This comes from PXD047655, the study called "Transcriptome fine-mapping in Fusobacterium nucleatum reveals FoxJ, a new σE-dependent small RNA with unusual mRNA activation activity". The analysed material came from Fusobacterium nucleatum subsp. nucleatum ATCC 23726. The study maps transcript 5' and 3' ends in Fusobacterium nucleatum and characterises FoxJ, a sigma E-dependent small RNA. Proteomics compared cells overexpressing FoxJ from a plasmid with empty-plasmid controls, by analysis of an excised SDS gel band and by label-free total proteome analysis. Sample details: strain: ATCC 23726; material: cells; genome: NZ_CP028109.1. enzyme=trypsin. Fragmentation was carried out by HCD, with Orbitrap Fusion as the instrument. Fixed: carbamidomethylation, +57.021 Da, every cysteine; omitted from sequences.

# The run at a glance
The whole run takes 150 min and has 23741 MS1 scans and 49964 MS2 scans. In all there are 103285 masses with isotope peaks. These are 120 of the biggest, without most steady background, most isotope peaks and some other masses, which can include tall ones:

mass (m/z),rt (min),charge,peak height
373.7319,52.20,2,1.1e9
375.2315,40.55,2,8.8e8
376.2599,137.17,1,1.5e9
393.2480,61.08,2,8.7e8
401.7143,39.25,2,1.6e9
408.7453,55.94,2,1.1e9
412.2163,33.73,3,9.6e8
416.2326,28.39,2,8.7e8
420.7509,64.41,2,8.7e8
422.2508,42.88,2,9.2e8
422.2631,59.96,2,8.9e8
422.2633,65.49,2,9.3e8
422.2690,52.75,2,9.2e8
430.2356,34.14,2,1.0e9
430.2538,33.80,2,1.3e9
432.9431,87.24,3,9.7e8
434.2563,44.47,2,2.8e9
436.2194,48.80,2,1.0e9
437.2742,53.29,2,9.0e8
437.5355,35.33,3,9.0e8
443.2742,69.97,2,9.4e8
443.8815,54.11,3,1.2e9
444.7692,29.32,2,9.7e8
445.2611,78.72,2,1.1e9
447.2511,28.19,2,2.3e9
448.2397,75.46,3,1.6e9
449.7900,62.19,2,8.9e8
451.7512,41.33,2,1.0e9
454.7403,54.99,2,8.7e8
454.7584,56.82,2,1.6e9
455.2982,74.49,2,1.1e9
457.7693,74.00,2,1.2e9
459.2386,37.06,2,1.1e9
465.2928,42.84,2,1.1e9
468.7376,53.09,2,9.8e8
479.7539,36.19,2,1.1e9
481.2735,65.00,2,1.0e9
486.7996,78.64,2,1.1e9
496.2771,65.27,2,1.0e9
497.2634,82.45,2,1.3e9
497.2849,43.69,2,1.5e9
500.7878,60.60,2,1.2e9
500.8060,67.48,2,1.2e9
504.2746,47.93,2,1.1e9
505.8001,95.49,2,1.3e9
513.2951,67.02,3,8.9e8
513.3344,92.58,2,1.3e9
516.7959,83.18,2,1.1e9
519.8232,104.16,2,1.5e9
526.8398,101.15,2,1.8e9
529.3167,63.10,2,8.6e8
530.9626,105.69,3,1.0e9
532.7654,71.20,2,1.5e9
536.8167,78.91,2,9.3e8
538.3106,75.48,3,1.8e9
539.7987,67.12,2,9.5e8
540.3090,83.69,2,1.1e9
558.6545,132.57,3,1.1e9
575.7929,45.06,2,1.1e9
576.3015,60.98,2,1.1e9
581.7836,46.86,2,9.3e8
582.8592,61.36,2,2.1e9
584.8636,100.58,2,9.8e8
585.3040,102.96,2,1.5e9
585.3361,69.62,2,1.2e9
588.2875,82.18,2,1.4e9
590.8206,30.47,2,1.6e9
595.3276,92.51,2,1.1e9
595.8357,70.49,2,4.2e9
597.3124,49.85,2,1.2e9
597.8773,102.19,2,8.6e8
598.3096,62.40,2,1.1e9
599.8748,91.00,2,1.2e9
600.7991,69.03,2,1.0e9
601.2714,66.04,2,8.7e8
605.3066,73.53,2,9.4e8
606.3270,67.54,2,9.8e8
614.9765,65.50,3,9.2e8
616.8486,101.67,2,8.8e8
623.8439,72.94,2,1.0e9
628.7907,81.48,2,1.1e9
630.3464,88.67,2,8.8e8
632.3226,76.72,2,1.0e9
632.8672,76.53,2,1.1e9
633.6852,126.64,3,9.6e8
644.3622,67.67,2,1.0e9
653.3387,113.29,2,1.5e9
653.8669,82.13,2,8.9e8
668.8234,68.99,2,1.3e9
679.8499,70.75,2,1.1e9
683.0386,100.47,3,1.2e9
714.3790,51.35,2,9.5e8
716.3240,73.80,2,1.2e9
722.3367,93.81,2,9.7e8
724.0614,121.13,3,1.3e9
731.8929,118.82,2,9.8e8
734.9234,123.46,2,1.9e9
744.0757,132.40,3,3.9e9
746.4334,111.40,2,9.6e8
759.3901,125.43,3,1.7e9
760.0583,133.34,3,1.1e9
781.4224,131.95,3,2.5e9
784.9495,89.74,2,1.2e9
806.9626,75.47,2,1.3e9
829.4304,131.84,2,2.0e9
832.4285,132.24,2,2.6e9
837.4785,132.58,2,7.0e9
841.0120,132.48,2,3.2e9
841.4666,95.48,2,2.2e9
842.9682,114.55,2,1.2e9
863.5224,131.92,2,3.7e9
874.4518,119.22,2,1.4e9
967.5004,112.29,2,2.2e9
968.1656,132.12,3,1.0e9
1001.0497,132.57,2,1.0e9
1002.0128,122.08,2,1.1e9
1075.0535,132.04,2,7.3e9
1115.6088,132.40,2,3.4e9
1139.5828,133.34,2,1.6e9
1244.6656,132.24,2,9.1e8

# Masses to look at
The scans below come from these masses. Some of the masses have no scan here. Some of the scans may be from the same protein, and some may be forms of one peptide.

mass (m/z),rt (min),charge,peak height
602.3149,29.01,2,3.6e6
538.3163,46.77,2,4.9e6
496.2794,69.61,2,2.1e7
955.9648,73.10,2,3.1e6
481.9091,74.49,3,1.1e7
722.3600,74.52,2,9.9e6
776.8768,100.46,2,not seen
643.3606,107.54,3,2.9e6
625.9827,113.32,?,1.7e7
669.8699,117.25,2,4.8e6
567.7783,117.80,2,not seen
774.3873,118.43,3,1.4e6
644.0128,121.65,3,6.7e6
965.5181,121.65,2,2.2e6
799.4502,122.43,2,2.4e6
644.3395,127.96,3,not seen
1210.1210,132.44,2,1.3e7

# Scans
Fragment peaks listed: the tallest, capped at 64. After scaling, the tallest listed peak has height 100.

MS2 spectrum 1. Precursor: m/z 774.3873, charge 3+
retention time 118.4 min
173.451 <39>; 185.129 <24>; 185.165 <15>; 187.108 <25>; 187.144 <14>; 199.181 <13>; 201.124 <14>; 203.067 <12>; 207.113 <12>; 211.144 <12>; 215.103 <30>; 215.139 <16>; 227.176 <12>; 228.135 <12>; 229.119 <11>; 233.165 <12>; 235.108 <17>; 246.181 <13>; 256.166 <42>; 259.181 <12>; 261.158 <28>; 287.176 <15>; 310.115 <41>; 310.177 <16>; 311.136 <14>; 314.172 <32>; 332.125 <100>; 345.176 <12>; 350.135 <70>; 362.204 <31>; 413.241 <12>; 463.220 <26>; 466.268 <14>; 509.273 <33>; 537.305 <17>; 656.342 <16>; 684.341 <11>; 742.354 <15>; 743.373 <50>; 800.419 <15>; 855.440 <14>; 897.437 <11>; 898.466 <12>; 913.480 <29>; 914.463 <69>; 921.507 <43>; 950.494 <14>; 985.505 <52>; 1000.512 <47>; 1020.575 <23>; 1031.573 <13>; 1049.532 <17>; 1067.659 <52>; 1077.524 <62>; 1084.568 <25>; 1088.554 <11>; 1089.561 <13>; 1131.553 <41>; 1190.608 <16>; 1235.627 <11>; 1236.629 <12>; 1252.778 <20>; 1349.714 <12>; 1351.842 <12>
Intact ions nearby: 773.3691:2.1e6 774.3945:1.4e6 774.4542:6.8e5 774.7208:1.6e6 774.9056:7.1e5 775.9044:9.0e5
Labelled peaks: 261.16: y2+, 362.20: y3+, 509.27: y4+, 656.34: y5+, 743.37: y6+, 913.48: y8+, 1000.51: y9+, 1131.55: y10+, 800.42: b8+, 914.46: b9+, 1077.52: b10+, 1190.61: b11+, 345.18: y3-NH3+, 211.14: b2-NH3+, 897.44: b9-NH3+, 1049.53: a10+, 228.14: int IGG
Best candidate: KVEIGGSENYIMSGISFFTNK
Conf.: 0.99
From: Choline/ethanolamine kinase (HMPREF0397_0551, D5RBG6)
Likely also present: DVVVVGSSNIVGKPIAALILNSR (3+, m/z 774.45): 215.10: b2+, 314.17: b3+, 413.24: b4+, 1067.66: y10+, 1252.78: y12+, 1351.84: y13+

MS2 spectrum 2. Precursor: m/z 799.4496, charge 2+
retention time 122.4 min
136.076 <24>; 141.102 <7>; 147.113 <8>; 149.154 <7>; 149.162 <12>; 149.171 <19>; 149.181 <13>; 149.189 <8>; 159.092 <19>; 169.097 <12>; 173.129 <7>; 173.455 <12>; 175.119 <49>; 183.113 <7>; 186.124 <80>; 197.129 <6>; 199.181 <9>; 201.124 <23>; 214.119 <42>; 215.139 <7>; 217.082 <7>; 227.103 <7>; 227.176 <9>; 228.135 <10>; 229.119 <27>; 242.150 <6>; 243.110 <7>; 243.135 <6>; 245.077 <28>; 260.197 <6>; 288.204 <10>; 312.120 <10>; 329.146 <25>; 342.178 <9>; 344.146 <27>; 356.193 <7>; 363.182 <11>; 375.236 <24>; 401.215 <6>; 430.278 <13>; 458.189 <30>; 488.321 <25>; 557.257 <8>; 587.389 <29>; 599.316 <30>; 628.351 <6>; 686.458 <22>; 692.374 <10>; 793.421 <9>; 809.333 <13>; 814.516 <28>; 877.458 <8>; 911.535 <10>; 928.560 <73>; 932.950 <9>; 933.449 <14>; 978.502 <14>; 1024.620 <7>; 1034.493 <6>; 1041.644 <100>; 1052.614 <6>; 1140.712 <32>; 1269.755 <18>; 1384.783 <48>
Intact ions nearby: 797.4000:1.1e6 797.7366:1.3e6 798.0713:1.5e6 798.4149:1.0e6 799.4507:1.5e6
Labelled peaks: 175.12: y1+, 288.20: y2+, 375.24: y3+, 488.32: y4+, 587.39: y5+, 686.46: y6+, 814.52: y7+, 928.56: y8+, 1041.64: y9+, 1140.71: y10+, 1269.76: y11+, 1384.78: y12+, 214.12: b2+, 329.15: b3+, 458.19: b4+, 557.26: b5+, 911.54: y8-NH3+, 1024.62: y9-NH3+, 312.12: b3-NH3+, 186.12: a2+, 173.13: int LS-CO, 183.11: int LS-H2O, 201.12: int LS, 217.08: int DE-CO, 228.14: int LN, 229.12: int EV, 243.11: int NQ, 245.08: int DE, 342.18: int NQV, 344.15: int VDE, 356.19: int LNQ
Best candidate: NVDEVLNQVVLSIR
Conf.: 0.99
From: Divergent AAA domain protein (HMPREF0397_0989, D5RCQ4)

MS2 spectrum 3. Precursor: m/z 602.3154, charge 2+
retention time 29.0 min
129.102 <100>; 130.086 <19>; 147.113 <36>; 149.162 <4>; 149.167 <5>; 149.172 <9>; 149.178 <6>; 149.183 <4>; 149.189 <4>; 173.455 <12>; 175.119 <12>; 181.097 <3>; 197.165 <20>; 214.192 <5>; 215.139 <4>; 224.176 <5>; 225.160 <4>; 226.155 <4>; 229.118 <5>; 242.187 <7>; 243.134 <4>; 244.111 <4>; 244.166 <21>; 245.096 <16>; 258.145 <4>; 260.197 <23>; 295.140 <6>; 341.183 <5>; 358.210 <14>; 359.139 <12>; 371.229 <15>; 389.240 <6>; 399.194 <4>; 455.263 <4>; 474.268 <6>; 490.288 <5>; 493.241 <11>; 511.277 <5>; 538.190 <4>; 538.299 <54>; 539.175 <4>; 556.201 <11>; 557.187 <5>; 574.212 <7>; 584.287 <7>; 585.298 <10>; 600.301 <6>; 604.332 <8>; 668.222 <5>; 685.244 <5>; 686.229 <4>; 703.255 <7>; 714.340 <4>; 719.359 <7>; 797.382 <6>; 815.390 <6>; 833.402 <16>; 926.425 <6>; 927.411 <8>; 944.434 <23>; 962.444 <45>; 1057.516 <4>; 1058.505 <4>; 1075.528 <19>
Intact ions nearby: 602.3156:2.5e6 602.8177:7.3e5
Labelled peaks: 147.11: y1+, 260.20: y2+, 389.24: y3+, 490.29: y4+, 604.33: y5+, 719.36: y6+, 833.40: y7+, 962.44: y8+, 1075.53: y9+, 242.19: b2+, 371.23: b3+, 600.30: b5+, 714.34: b6+, 815.39: b7+, 944.43: b8+, 1057.52: b9+, 129.10: y1-H2O+, 130.09: y1-NH3+, 1058.51: y9-NH3+, 224.18: b2-H2O+, 225.16: b2-NH3+, 797.38: b7-H2O+, 399.19: b7-H2O++, 926.43: b8-H2O+, 927.41: b8-NH3+, 214.19: a2+, 215.14: int IE-CO, 243.13: int IE
Best candidate: KIENDNTEIK
Conf.: 0.99
From: Divergent AAA domain protein (HMPREF0397_0989, D5RCQ4)

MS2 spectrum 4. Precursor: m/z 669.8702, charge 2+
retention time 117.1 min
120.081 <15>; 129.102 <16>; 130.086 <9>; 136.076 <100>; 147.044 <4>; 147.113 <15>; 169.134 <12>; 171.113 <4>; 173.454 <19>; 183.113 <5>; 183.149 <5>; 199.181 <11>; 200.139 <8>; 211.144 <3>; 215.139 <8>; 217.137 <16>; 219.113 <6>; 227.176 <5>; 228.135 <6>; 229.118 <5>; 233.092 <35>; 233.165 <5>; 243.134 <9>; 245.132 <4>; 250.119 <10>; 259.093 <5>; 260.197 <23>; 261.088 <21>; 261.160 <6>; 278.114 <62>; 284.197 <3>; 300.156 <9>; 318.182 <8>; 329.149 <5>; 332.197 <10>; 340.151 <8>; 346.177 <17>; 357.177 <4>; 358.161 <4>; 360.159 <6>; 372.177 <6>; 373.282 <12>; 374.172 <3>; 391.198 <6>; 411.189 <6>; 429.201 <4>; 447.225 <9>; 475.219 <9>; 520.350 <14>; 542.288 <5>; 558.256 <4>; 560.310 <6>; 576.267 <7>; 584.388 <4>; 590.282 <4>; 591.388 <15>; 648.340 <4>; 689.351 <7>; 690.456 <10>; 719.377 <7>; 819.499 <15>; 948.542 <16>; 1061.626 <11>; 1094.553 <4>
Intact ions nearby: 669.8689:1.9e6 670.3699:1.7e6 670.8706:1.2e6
Labelled peaks: 147.11: y1+, 260.20: y2+, 373.28: y3+, 520.35: y4+, 591.39: y5+, 690.46: y6+, 819.50: y7+, 948.54: y8+, 1061.63: y9+, 278.11: b2+, 391.20: b3+, 129.10: y1-H2O+, 130.09: y1-NH3+, 261.09: b2-NH3+, 374.17: b3-NH3+, 250.12: a2+, 171.11: int VA, 199.18: int IL-CO, 200.14: int NL-CO, 215.14: int LE-CO, 219.11: int AF, 227.18: int IL, 228.14: int NL, 229.12: int EV, 233.17: int FI-CO, 243.13: int LE, 259.09: int EE, 261.16: int FI, 300.16: int EVA, 318.18: int VAF, 332.20: int AFI, 340.15: int EEV-H2O, 357.18: int NLE, 358.16: int EEV, 372.18: int LEE, 429.20: int EEVA, 447.23: int EVAF, 120.08: imm(F), 136.08: imm(Y)
Best candidate: YNLEEVAFILK
Conf.: 0.99
From: Choline/ethanolamine kinase (HMPREF0397_0551, D5RBG6)

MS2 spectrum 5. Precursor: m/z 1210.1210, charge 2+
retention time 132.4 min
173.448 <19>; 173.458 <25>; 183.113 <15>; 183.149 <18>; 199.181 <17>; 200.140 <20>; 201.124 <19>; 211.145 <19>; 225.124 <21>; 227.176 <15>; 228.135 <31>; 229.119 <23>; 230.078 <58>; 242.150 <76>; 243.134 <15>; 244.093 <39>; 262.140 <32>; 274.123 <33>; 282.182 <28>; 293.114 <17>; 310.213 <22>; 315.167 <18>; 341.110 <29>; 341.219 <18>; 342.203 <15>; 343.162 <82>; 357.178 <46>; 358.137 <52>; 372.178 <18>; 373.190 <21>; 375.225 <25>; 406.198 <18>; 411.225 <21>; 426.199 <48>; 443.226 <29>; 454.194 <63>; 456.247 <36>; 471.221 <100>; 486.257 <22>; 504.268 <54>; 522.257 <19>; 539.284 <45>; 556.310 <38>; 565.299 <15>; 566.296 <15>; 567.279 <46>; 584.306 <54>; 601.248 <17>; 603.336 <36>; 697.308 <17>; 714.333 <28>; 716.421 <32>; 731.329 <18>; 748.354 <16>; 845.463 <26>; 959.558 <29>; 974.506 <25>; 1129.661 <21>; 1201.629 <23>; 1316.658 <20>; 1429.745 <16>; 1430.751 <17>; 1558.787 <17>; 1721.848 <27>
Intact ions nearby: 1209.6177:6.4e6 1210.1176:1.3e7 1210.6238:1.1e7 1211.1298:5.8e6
Labelled peaks: 262.14: y2+, 375.23: y3+, 504.27: y4+, 603.34: y5+, 716.42: y6+, 845.46: y7+, 974.51: y8+, 1201.63: y10+, 1316.66: y11+, 1429.75: y12+, 1558.79: y13+, 1721.85: y14+, 242.15: b2+, 357.18: b3+, 471.22: b4+, 584.31: b5+, 486.26: y4-H2O+, 225.12: b2-NH3+, 454.19: b4-NH3+, 566.30: b5-H2O+, 567.28: b5-NH3+, 443.23: a4+, 556.31: a5+, 199.18: int II-CO, 200.14: int NI-CO, 201.12: int ID-CO, 227.18: int II, 228.14: int NI, 229.12: int ID, 230.08: int DN, 243.13: int EI, 244.09: int QD, 293.11: int YE, 341.22: int NII, 342.20: int ELV, 343.16: int DNI, 358.14: int QDN, 372.18: int LEE, 406.20: int IYE, 456.25: int DNII, 1430.75: y12+ M+1
Best candidate: IQDNIIYEIDNLEELVELDK with an M+1 precursor
Conf.: 0.99
From: Choline/ethanolamine kinase (HMPREF0397_0551, D5RBG6)

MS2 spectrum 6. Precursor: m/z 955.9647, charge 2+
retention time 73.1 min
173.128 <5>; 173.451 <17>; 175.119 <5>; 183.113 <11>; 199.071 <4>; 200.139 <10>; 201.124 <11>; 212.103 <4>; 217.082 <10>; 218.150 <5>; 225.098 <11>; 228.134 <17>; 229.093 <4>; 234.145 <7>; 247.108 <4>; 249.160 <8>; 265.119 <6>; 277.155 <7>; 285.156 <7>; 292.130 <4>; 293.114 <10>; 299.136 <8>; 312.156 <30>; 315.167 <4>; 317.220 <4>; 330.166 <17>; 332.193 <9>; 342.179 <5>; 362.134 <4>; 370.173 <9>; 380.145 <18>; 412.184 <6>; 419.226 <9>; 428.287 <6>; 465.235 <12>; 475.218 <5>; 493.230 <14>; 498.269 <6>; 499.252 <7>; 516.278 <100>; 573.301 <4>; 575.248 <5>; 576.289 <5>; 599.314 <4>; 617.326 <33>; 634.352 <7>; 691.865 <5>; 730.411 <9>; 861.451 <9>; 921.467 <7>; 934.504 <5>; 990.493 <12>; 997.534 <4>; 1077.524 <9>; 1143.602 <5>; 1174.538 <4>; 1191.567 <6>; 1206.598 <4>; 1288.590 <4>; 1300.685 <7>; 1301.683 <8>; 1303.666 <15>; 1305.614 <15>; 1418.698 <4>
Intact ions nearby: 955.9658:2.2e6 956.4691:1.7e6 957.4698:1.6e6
Labelled peaks: 218.15: y2+, 332.19: y3+, 419.23: y4+, 516.28: y5+, 617.33: y6+, 730.41: y7+, 861.45: y8+, 990.49: y9+, 1077.52: y10+, 1191.57: y11+, 1305.61: y12+, 1418.70: y13+, 201.12: b2+, 330.17: b3+, 493.23: b4+, 200.14: y2-H2O+, 315.17: y3-NH3+, 498.27: y5-H2O+, 499.25: y5-NH3+, 599.31: y6-H2O+, 1174.54: y11-NH3+, 1288.59: y12-NH3+, 183.11: b2-H2O+, 312.16: b3-H2O+, 475.22: b4-H2O+, 173.13: a2+, 465.24: a4+, 199.07: int SE-H2O, 217.08: int SE, 228.13: int IN, 229.09: int NN, 249.16: int YI-CO, 265.12: int EY-CO, 277.16: int YI, 293.11: int EY, 299.14: int PSN, 342.18: int INN, 362.13: int SEY-H2O, 370.17: int PSNA, 380.15: int SEY
Best candidate: LSEYINNSEMLTPSNAK
Conf.: 0.99
From: Choline/ethanolamine kinase (HMPREF0397_0551, D5RBG6)

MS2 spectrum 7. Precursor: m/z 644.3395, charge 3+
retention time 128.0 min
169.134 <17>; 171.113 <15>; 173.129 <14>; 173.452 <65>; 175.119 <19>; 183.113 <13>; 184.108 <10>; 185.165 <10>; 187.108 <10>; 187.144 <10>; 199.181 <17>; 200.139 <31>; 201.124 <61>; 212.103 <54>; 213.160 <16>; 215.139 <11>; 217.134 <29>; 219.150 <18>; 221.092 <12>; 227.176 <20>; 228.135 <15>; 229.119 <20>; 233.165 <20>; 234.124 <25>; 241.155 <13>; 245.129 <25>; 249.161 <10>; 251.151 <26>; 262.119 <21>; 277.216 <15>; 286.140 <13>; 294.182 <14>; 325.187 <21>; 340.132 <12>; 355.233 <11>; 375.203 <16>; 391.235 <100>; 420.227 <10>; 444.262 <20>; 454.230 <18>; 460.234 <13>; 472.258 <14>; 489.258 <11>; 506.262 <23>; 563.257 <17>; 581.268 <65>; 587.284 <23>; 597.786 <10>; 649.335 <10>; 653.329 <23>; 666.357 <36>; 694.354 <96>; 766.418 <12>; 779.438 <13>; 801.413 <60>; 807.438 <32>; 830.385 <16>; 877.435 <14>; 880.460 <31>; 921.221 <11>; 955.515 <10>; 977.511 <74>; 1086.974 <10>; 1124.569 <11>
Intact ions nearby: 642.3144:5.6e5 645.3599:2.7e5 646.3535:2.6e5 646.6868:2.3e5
Labelled peaks: 294.18: y2+, 391.24: y3+, 506.26: y4+, 653.33: y5+, 766.42: y6+, 880.46: y7+, 977.51: y8+, 489.26: y8++, 251.15: b2+, 581.27: b5+, 694.35: b6+, 807.44: b7+, 563.26: b5-H2O+, 666.36: a6+, 779.44: a7+, 325.19: int PNI, 355.23: int QII, 375.20: int NIF, 472.26: int IFPN, 587.28: int PNIFD
Best candidate: LHN[Deamidated]SQIIFPNIFDPFK
Conf.: 0.80
Not ruled out: LHNSQ[Deamidated]IIFPNIFDPFK (0.15)
From: Choline/ethanolamine kinase (HMPREF0397_0551, D5RBG6)

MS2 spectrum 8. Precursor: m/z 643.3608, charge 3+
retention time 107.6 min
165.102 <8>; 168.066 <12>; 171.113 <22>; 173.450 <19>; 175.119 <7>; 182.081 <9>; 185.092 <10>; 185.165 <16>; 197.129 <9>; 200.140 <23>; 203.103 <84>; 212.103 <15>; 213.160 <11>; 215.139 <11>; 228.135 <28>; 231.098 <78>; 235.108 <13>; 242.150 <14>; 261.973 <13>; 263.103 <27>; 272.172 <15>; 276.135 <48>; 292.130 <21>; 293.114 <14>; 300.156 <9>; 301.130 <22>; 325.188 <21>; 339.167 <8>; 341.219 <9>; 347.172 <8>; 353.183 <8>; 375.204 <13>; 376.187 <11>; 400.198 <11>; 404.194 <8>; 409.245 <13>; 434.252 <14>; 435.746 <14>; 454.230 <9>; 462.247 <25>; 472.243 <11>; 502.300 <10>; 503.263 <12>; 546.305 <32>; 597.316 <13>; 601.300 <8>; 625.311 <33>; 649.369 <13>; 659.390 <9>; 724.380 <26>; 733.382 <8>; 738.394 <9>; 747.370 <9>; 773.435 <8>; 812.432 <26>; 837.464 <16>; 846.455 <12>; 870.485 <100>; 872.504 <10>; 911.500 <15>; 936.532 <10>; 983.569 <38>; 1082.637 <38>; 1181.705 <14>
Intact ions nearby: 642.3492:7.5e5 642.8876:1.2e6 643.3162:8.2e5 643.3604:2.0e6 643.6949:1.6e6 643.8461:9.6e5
Labelled peaks: 409.25: y3+, 546.31: y4+, 659.39: y5+, 773.44: y6+, 870.49: y7+, 435.75: y7++, 983.57: y8+, 1082.64: y9+, 1181.71: y10+, 231.10: b2+, 472.24: b5+, 747.37: b7+, 454.23: b5-H2O+, 601.30: b6-H2O+, 203.10: a2+, 242.15: int IGA, 276.14: int GAF, 300.16: int EIG, 325.19: int LPN, 347.17: int AFQ, 375.20: int FQV, 400.20: int HYV, 404.19: int GAFQ, 462.25: int PNIH, 625.31: int PNIHY, 724.38: int PNIHYV
Best candidate: TEIGAFQVVLPNIHYVK
Conf.: 0.99
From: Divergent AAA domain protein (HMPREF0397_0989, D5RCQ4)
Likely also present: FDIVYFANVAK (2+, m/z 643.84): 263.10: b2+, 376.19: b3+, 502.30: y5+, 649.37: y6+, 812.43: y7+, 911.50: y8+

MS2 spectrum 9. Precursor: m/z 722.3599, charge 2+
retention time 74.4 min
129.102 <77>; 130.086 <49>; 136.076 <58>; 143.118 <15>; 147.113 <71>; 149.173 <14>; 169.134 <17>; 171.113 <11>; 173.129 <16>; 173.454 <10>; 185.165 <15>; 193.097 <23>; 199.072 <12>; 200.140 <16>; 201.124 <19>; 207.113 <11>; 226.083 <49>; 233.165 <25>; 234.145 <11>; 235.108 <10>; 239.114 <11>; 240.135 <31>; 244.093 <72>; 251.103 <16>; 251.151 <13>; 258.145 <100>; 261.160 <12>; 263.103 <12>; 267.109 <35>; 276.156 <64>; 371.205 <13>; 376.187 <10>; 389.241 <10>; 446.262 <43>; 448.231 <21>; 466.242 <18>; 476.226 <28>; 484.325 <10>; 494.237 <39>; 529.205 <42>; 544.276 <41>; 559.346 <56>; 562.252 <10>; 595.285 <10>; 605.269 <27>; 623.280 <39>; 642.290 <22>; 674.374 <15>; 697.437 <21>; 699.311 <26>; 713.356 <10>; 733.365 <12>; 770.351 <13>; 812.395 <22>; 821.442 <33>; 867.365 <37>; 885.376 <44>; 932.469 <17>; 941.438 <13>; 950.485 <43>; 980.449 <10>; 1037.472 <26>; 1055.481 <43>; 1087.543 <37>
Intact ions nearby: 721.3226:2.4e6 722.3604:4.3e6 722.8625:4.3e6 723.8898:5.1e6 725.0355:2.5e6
Labelled peaks: 147.11: y1+, 276.16: y2+, 389.24: y3+, 446.26: y4+, 559.35: y5+, 674.37: y6+, 821.44: y7+, 950.49: y8+, 1087.54: y9+, 544.28: y9++, 244.09: b2+, 494.24: b4+, 623.28: b5+, 770.35: b6+, 885.38: b7+, 1055.48: b9+, 129.10: y1-H2O+, 130.09: y1-NH3+, 258.15: y2-H2O+, 932.47: y8-H2O+, 226.08: b2-H2O+, 476.23: b4-H2O+, 605.27: b5-H2O+, 867.37: b7-H2O+, 980.45: b8-H2O+, 1037.47: b9-H2O+, 466.24: a4+, 595.29: a5+, 713.36: prec-H2O++, 143.12: int IG-CO, 171.11: int IG, 235.11: int FD-CO, 239.11: int HE-CO, 251.15: int IH, 263.10: int FD, 267.11: int HE, 376.19: int FDI, 529.21: int HEFD
Best candidate: ENIHEFDIGIEK
Conf.: 0.99
From: Choline/ethanolamine kinase (HMPREF0397_0551, D5RBG6)

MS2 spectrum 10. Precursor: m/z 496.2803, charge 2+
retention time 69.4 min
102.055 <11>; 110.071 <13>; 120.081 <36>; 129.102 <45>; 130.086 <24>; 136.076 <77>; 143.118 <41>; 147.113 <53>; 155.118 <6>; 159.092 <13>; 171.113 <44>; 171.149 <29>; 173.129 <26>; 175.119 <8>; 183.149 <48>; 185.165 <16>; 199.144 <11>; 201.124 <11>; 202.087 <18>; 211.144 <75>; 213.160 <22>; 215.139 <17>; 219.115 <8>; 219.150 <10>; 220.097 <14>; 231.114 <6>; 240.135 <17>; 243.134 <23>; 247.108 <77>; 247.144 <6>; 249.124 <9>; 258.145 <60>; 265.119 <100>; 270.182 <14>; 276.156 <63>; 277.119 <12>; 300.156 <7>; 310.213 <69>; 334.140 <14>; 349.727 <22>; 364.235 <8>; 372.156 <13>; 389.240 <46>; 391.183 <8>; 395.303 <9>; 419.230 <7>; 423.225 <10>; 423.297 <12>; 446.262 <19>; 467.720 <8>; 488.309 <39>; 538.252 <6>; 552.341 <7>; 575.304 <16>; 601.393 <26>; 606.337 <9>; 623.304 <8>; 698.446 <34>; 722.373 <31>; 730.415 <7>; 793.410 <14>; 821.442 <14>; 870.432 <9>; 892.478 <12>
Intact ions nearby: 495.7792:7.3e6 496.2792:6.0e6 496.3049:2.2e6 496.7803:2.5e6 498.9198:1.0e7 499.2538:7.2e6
Labelled peaks: 147.11: y1+, 276.16: y2+, 389.24: y3+, 446.26: y4+, 575.30: y5+, 722.37: y6+, 821.44: y7+, 892.48: y8+, 171.11: b2+, 270.18: b3+, 129.10: y1-H2O+, 130.09: y1-NH3+, 258.15: y2-H2O+, 143.12: a2+, 300.16: int EGI, 334.14: int FEG, 102.06: imm(E), 120.08: imm(F)
Best candidate: VAVFEGIEK
Conf.: 0.90
From: Divergent AAA domain protein (HMPREF0397_0989, D5RCQ4)
Likely also present: LIHQNVLEFDEK (3+, m/z 495.60): 364.24: b3+, 391.18: y3+, 538.25: y4+, 606.34: b5+

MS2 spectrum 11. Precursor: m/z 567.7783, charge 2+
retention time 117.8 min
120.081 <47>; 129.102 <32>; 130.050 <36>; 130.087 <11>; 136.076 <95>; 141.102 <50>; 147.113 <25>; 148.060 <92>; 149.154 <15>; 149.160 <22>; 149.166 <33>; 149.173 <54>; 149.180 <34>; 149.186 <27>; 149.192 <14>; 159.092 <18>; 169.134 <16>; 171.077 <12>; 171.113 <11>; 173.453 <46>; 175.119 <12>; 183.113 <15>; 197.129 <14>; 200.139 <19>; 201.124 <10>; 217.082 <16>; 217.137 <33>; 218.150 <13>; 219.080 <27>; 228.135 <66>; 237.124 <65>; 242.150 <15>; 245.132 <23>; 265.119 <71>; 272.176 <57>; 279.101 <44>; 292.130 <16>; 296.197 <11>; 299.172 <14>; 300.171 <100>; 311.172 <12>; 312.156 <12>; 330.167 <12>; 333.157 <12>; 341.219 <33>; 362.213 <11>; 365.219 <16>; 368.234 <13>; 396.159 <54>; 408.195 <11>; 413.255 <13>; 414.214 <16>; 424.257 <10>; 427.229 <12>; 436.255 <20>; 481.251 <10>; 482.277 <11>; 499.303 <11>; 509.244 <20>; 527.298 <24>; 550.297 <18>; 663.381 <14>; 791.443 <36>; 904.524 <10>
Labelled peaks: 148.06: y1+, 279.10: y2+, 300.17: b2+, 413.26: b3+, 527.30: b4+, 130.05: y1-H2O+, 272.18: a2+, 499.30: a4+, 312.16: int LTD-H2O, 330.17: int LTD, 341.22: int INL, 414.21: int WIN, 159.09: imm(W)
Best candidate: LWINLTDME
Conf.: 0.80
From: Choline/ethanolamine kinase (HMPREF0397_0551, D5RBG6), if the peptide is right
Likely also present: TYMLYQLGALNAFAK (3+, m/z 568.63): 147.11: y1+, 218.15: y2+, 265.12: b2+, 365.22: y3+, 396.16: b3+, 436.26: y4+, 509.24: b4+, 550.30: y5+, 663.38: y6+, 791.44: y8+, 904.52: y9+

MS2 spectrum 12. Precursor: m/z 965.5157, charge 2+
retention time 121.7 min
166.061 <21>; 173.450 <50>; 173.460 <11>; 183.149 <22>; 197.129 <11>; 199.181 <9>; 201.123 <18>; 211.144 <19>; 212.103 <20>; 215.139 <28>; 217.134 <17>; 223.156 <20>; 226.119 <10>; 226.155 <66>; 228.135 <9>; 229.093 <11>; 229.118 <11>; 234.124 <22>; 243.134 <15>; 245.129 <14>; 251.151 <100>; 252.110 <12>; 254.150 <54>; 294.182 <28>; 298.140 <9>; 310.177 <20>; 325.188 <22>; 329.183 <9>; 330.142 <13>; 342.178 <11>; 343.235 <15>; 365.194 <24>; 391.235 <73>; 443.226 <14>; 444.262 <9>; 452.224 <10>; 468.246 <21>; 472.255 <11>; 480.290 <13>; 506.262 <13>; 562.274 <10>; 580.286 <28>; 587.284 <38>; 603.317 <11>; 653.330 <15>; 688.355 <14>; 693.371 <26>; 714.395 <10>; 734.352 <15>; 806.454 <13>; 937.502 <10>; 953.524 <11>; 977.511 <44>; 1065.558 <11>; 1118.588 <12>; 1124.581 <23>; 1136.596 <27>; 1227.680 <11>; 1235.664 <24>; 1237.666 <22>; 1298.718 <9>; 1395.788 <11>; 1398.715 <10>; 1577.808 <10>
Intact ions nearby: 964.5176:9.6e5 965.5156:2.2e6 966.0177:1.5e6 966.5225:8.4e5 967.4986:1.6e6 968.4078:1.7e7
Labelled peaks: 294.18: y2+, 391.24: y3+, 506.26: y4+, 653.33: y5+, 977.51: y8+, 1124.58: y9+, 1237.67: y10+, 251.15: b2+, 365.19: b3+, 452.22: b4+, 580.29: b5+, 693.37: b6+, 806.45: b7+, 953.52: b8+, 562.27: b5-H2O+, 223.16: a2+, 325.19: int PNI, 329.18: int SQI, 330.14: int NSQ, 443.23: int NSQI, 472.26: int IFPN, 587.28: int PNIFD
Best candidate: LHNSQIIFPNIFDPFK
Conf.: 0.99
From: Choline/ethanolamine kinase (HMPREF0397_0551, D5RBG6)

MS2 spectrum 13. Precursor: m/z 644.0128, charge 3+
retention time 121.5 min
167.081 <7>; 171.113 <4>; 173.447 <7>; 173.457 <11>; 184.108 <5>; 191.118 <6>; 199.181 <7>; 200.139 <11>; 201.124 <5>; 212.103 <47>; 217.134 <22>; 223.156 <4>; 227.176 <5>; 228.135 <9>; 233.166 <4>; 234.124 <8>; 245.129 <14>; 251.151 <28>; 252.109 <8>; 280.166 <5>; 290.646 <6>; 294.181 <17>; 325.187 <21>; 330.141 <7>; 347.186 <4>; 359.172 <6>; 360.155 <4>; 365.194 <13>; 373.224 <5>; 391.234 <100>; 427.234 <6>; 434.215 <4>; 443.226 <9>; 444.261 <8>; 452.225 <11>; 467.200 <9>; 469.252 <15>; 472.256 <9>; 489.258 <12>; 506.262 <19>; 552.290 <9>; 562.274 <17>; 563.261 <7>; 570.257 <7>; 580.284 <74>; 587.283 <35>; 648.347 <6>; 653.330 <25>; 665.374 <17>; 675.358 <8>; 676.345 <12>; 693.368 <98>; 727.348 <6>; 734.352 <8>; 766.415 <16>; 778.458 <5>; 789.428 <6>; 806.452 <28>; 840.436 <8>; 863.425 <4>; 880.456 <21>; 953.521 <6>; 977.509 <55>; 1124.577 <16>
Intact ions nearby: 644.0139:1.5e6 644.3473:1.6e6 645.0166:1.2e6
The same neutral mass as scan 12, at another charge and at about the same time. The peaks in common include that scan's b7+, b8+, y2+, y3+, y4+, y5+, y8+ and y9+.
Labelled peaks: 294.18: y2+, 391.23: y3+, 506.26: y4+, 653.33: y5+, 766.42: y6+, 880.46: y7+, 977.51: y8+, 489.26: y8++, 1124.58: y9+, 840.44: y14++, 251.15: b2+, 365.19: b3+, 452.23: b4+, 580.28: b5+, 290.65: b5++, 693.37: b6+, 347.19: b6++, 806.45: b7+, 953.52: b8+, 373.22: y3-H2O+, 863.43: y7-NH3+, 434.22: b4-H2O+, 562.27: b5-H2O+, 563.26: b5-NH3+, 675.36: b6-H2O+, 676.35: b6-NH3+, 789.43: b7-NH3+, 223.16: a2+, 552.29: a5+, 665.37: a6+, 778.46: a7+, 184.11: int PN-CO, 199.18: int II-CO, 200.14: int NI-CO, 212.10: int PN, 217.13: int FP-CO, 227.18: int II, 228.14: int NI, 245.13: int FP, 252.11: int HN, 325.19: int PNI, 330.14: int NSQ, 359.17: int FPN, 360.16: int FDP, 443.23: int NSQI, 467.20: int HNSQ, 472.26: int IFPN, 587.28: int PNIFD
Best candidate: LHNSQIIFPNIFDPFK
Conf.: 0.99
From: Choline/ethanolamine kinase (HMPREF0397_0551, D5RBG6)

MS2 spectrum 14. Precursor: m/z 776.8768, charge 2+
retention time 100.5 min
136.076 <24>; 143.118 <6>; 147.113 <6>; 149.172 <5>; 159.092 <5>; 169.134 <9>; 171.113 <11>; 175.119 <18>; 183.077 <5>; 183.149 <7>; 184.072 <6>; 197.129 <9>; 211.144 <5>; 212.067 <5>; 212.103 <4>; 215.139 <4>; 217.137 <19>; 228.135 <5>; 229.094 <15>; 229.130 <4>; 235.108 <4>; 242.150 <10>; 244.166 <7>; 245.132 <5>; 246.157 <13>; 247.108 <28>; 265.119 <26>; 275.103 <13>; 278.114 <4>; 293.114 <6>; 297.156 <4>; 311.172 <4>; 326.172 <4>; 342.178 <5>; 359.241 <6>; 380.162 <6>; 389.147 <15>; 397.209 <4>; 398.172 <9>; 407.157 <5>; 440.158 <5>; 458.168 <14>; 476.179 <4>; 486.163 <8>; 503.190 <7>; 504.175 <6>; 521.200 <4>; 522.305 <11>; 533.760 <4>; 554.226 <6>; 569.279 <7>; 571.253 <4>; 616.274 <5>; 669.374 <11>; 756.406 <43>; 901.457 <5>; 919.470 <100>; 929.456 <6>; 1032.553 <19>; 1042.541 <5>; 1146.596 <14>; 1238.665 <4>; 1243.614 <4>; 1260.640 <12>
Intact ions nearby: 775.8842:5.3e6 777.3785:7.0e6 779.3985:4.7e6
Labelled peaks: 175.12: y1+, 246.16: y2+, 359.24: y3+, 522.31: y4+, 669.37: y5+, 756.41: y6+, 919.47: y7+, 1032.55: y8+, 1146.60: y9+, 1260.64: y10+, 293.11: b2+, 407.16: b3+, 521.20: b4+, 229.13: y2-NH3+, 901.46: y7-H2O+, 1243.61: y10-NH3+, 275.10: b2-H2O+, 389.15: b3-H2O+, 503.19: b4-H2O+, 504.18: b4-NH3+, 616.27: b5-H2O+, 265.12: a2+, 228.14: int NI, 229.09: int NN, 235.11: int SF, 278.11: int YN, 342.18: int NNI, 380.16: int YSF-H2O, 398.17: int YSF, 136.08: imm(Y)
Best candidate: EYNNIYSFYLAR
Conf.: 0.99
From: Choline/ethanolamine kinase (HMPREF0397_0551, D5RBG6)

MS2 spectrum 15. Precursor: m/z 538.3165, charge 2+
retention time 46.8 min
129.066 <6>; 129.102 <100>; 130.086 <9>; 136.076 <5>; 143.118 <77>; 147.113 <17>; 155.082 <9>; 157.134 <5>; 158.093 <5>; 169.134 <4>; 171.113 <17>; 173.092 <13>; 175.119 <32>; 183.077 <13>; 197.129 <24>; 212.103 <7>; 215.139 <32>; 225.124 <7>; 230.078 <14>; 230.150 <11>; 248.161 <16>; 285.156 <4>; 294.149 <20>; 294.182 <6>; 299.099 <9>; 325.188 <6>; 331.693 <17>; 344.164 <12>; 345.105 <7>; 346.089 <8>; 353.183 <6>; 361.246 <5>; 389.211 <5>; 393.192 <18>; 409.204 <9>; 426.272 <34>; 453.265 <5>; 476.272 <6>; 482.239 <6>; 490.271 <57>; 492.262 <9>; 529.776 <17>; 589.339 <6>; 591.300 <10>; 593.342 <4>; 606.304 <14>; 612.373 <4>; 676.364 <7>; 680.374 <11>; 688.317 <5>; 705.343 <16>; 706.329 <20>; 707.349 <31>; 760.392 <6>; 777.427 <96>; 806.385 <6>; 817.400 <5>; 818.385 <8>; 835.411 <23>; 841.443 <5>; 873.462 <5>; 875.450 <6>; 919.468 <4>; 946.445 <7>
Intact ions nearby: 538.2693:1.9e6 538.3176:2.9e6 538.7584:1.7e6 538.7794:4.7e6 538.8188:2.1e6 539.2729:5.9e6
Labelled peaks: 175.12: y1+, 593.34: y5+, 680.37: y6+, 777.43: y7+, 453.27: y8++, 171.11: b2+, 158.09: y1-NH3+, 143.12: a2+, 426.27: int LKPS, 136.08: imm(Y)
Best candidate: GLKPSGVYVR
Conf.: 0.99
From: Divergent AAA domain protein (HMPREF0397_0989, D5RCQ4)
Likely also present: EIQTNVSMR (2+, m/z 539.27): 393.19: y3+, 492.26: y4+, 606.30: y5+, 707.35: y6+, 835.41: y7+

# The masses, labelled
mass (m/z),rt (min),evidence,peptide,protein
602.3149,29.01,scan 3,KIENDNTEIK,Divergent AAA domain protein (D5RCQ4)
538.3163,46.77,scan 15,GLKPSGVYVR,Divergent AAA domain protein (D5RCQ4)
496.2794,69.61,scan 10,VAVFEGIEK,Divergent AAA domain protein (D5RCQ4)
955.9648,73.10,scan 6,LSEYINNSEMLTPSNAK,Choline/ethanolamine kinase (D5RBG6)
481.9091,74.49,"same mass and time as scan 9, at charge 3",ENIHEFDIGIEK,Choline/ethanolamine kinase (D5RBG6)
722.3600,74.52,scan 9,ENIHEFDIGIEK,Choline/ethanolamine kinase (D5RBG6)
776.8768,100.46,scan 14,EYNNIYSFYLAR,Choline/ethanolamine kinase (D5RBG6)
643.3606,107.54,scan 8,TEIGAFQVVLPNIHYVK,Divergent AAA domain protein (D5RCQ4)
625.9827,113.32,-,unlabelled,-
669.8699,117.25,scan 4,YNLEEVAFILK,Choline/ethanolamine kinase (D5RBG6)
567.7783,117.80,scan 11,LWINLTDME (uncertain),"Choline/ethanolamine kinase (D5RBG6), if the peptide is right"
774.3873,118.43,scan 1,KVEIGGSENYIMSGISFFTNK,Choline/ethanolamine kinase (D5RBG6)
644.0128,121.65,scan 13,LHNSQIIFPNIFDPFK,Choline/ethanolamine kinase (D5RBG6)
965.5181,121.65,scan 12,LHNSQIIFPNIFDPFK,Choline/ethanolamine kinase (D5RBG6)
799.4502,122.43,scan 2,NVDEVLNQVVLSIR,Divergent AAA domain protein (D5RCQ4)
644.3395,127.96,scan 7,LHN[Deamidated]SQIIFPNIFDPFK (site uncertain),Choline/ethanolamine kinase (D5RBG6)
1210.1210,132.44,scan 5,IQDNIIYEIDNLEELVELDK with an M+1 precursor,Choline/ethanolamine kinase (D5RBG6)

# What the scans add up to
- Scans 1, 4, 5, 6, 7, 9, 12, 13 and 14: 7 peptides of Choline/ethanolamine kinase (HMPREF0397_0551, D5RBG6). These scans cover residues 80-91, 144-164, 194-225, 326-353 and 355-370 of its 534 residues. Scan 11 may belong here too.
- Scans 2, 3, 8, 10 and 15: 5 peptides of Divergent AAA domain protein (HMPREF0397_0989, D5RCQ4). These scans cover residues 49-62, 104-113, 198-206 and 348-374 of its 436 residues.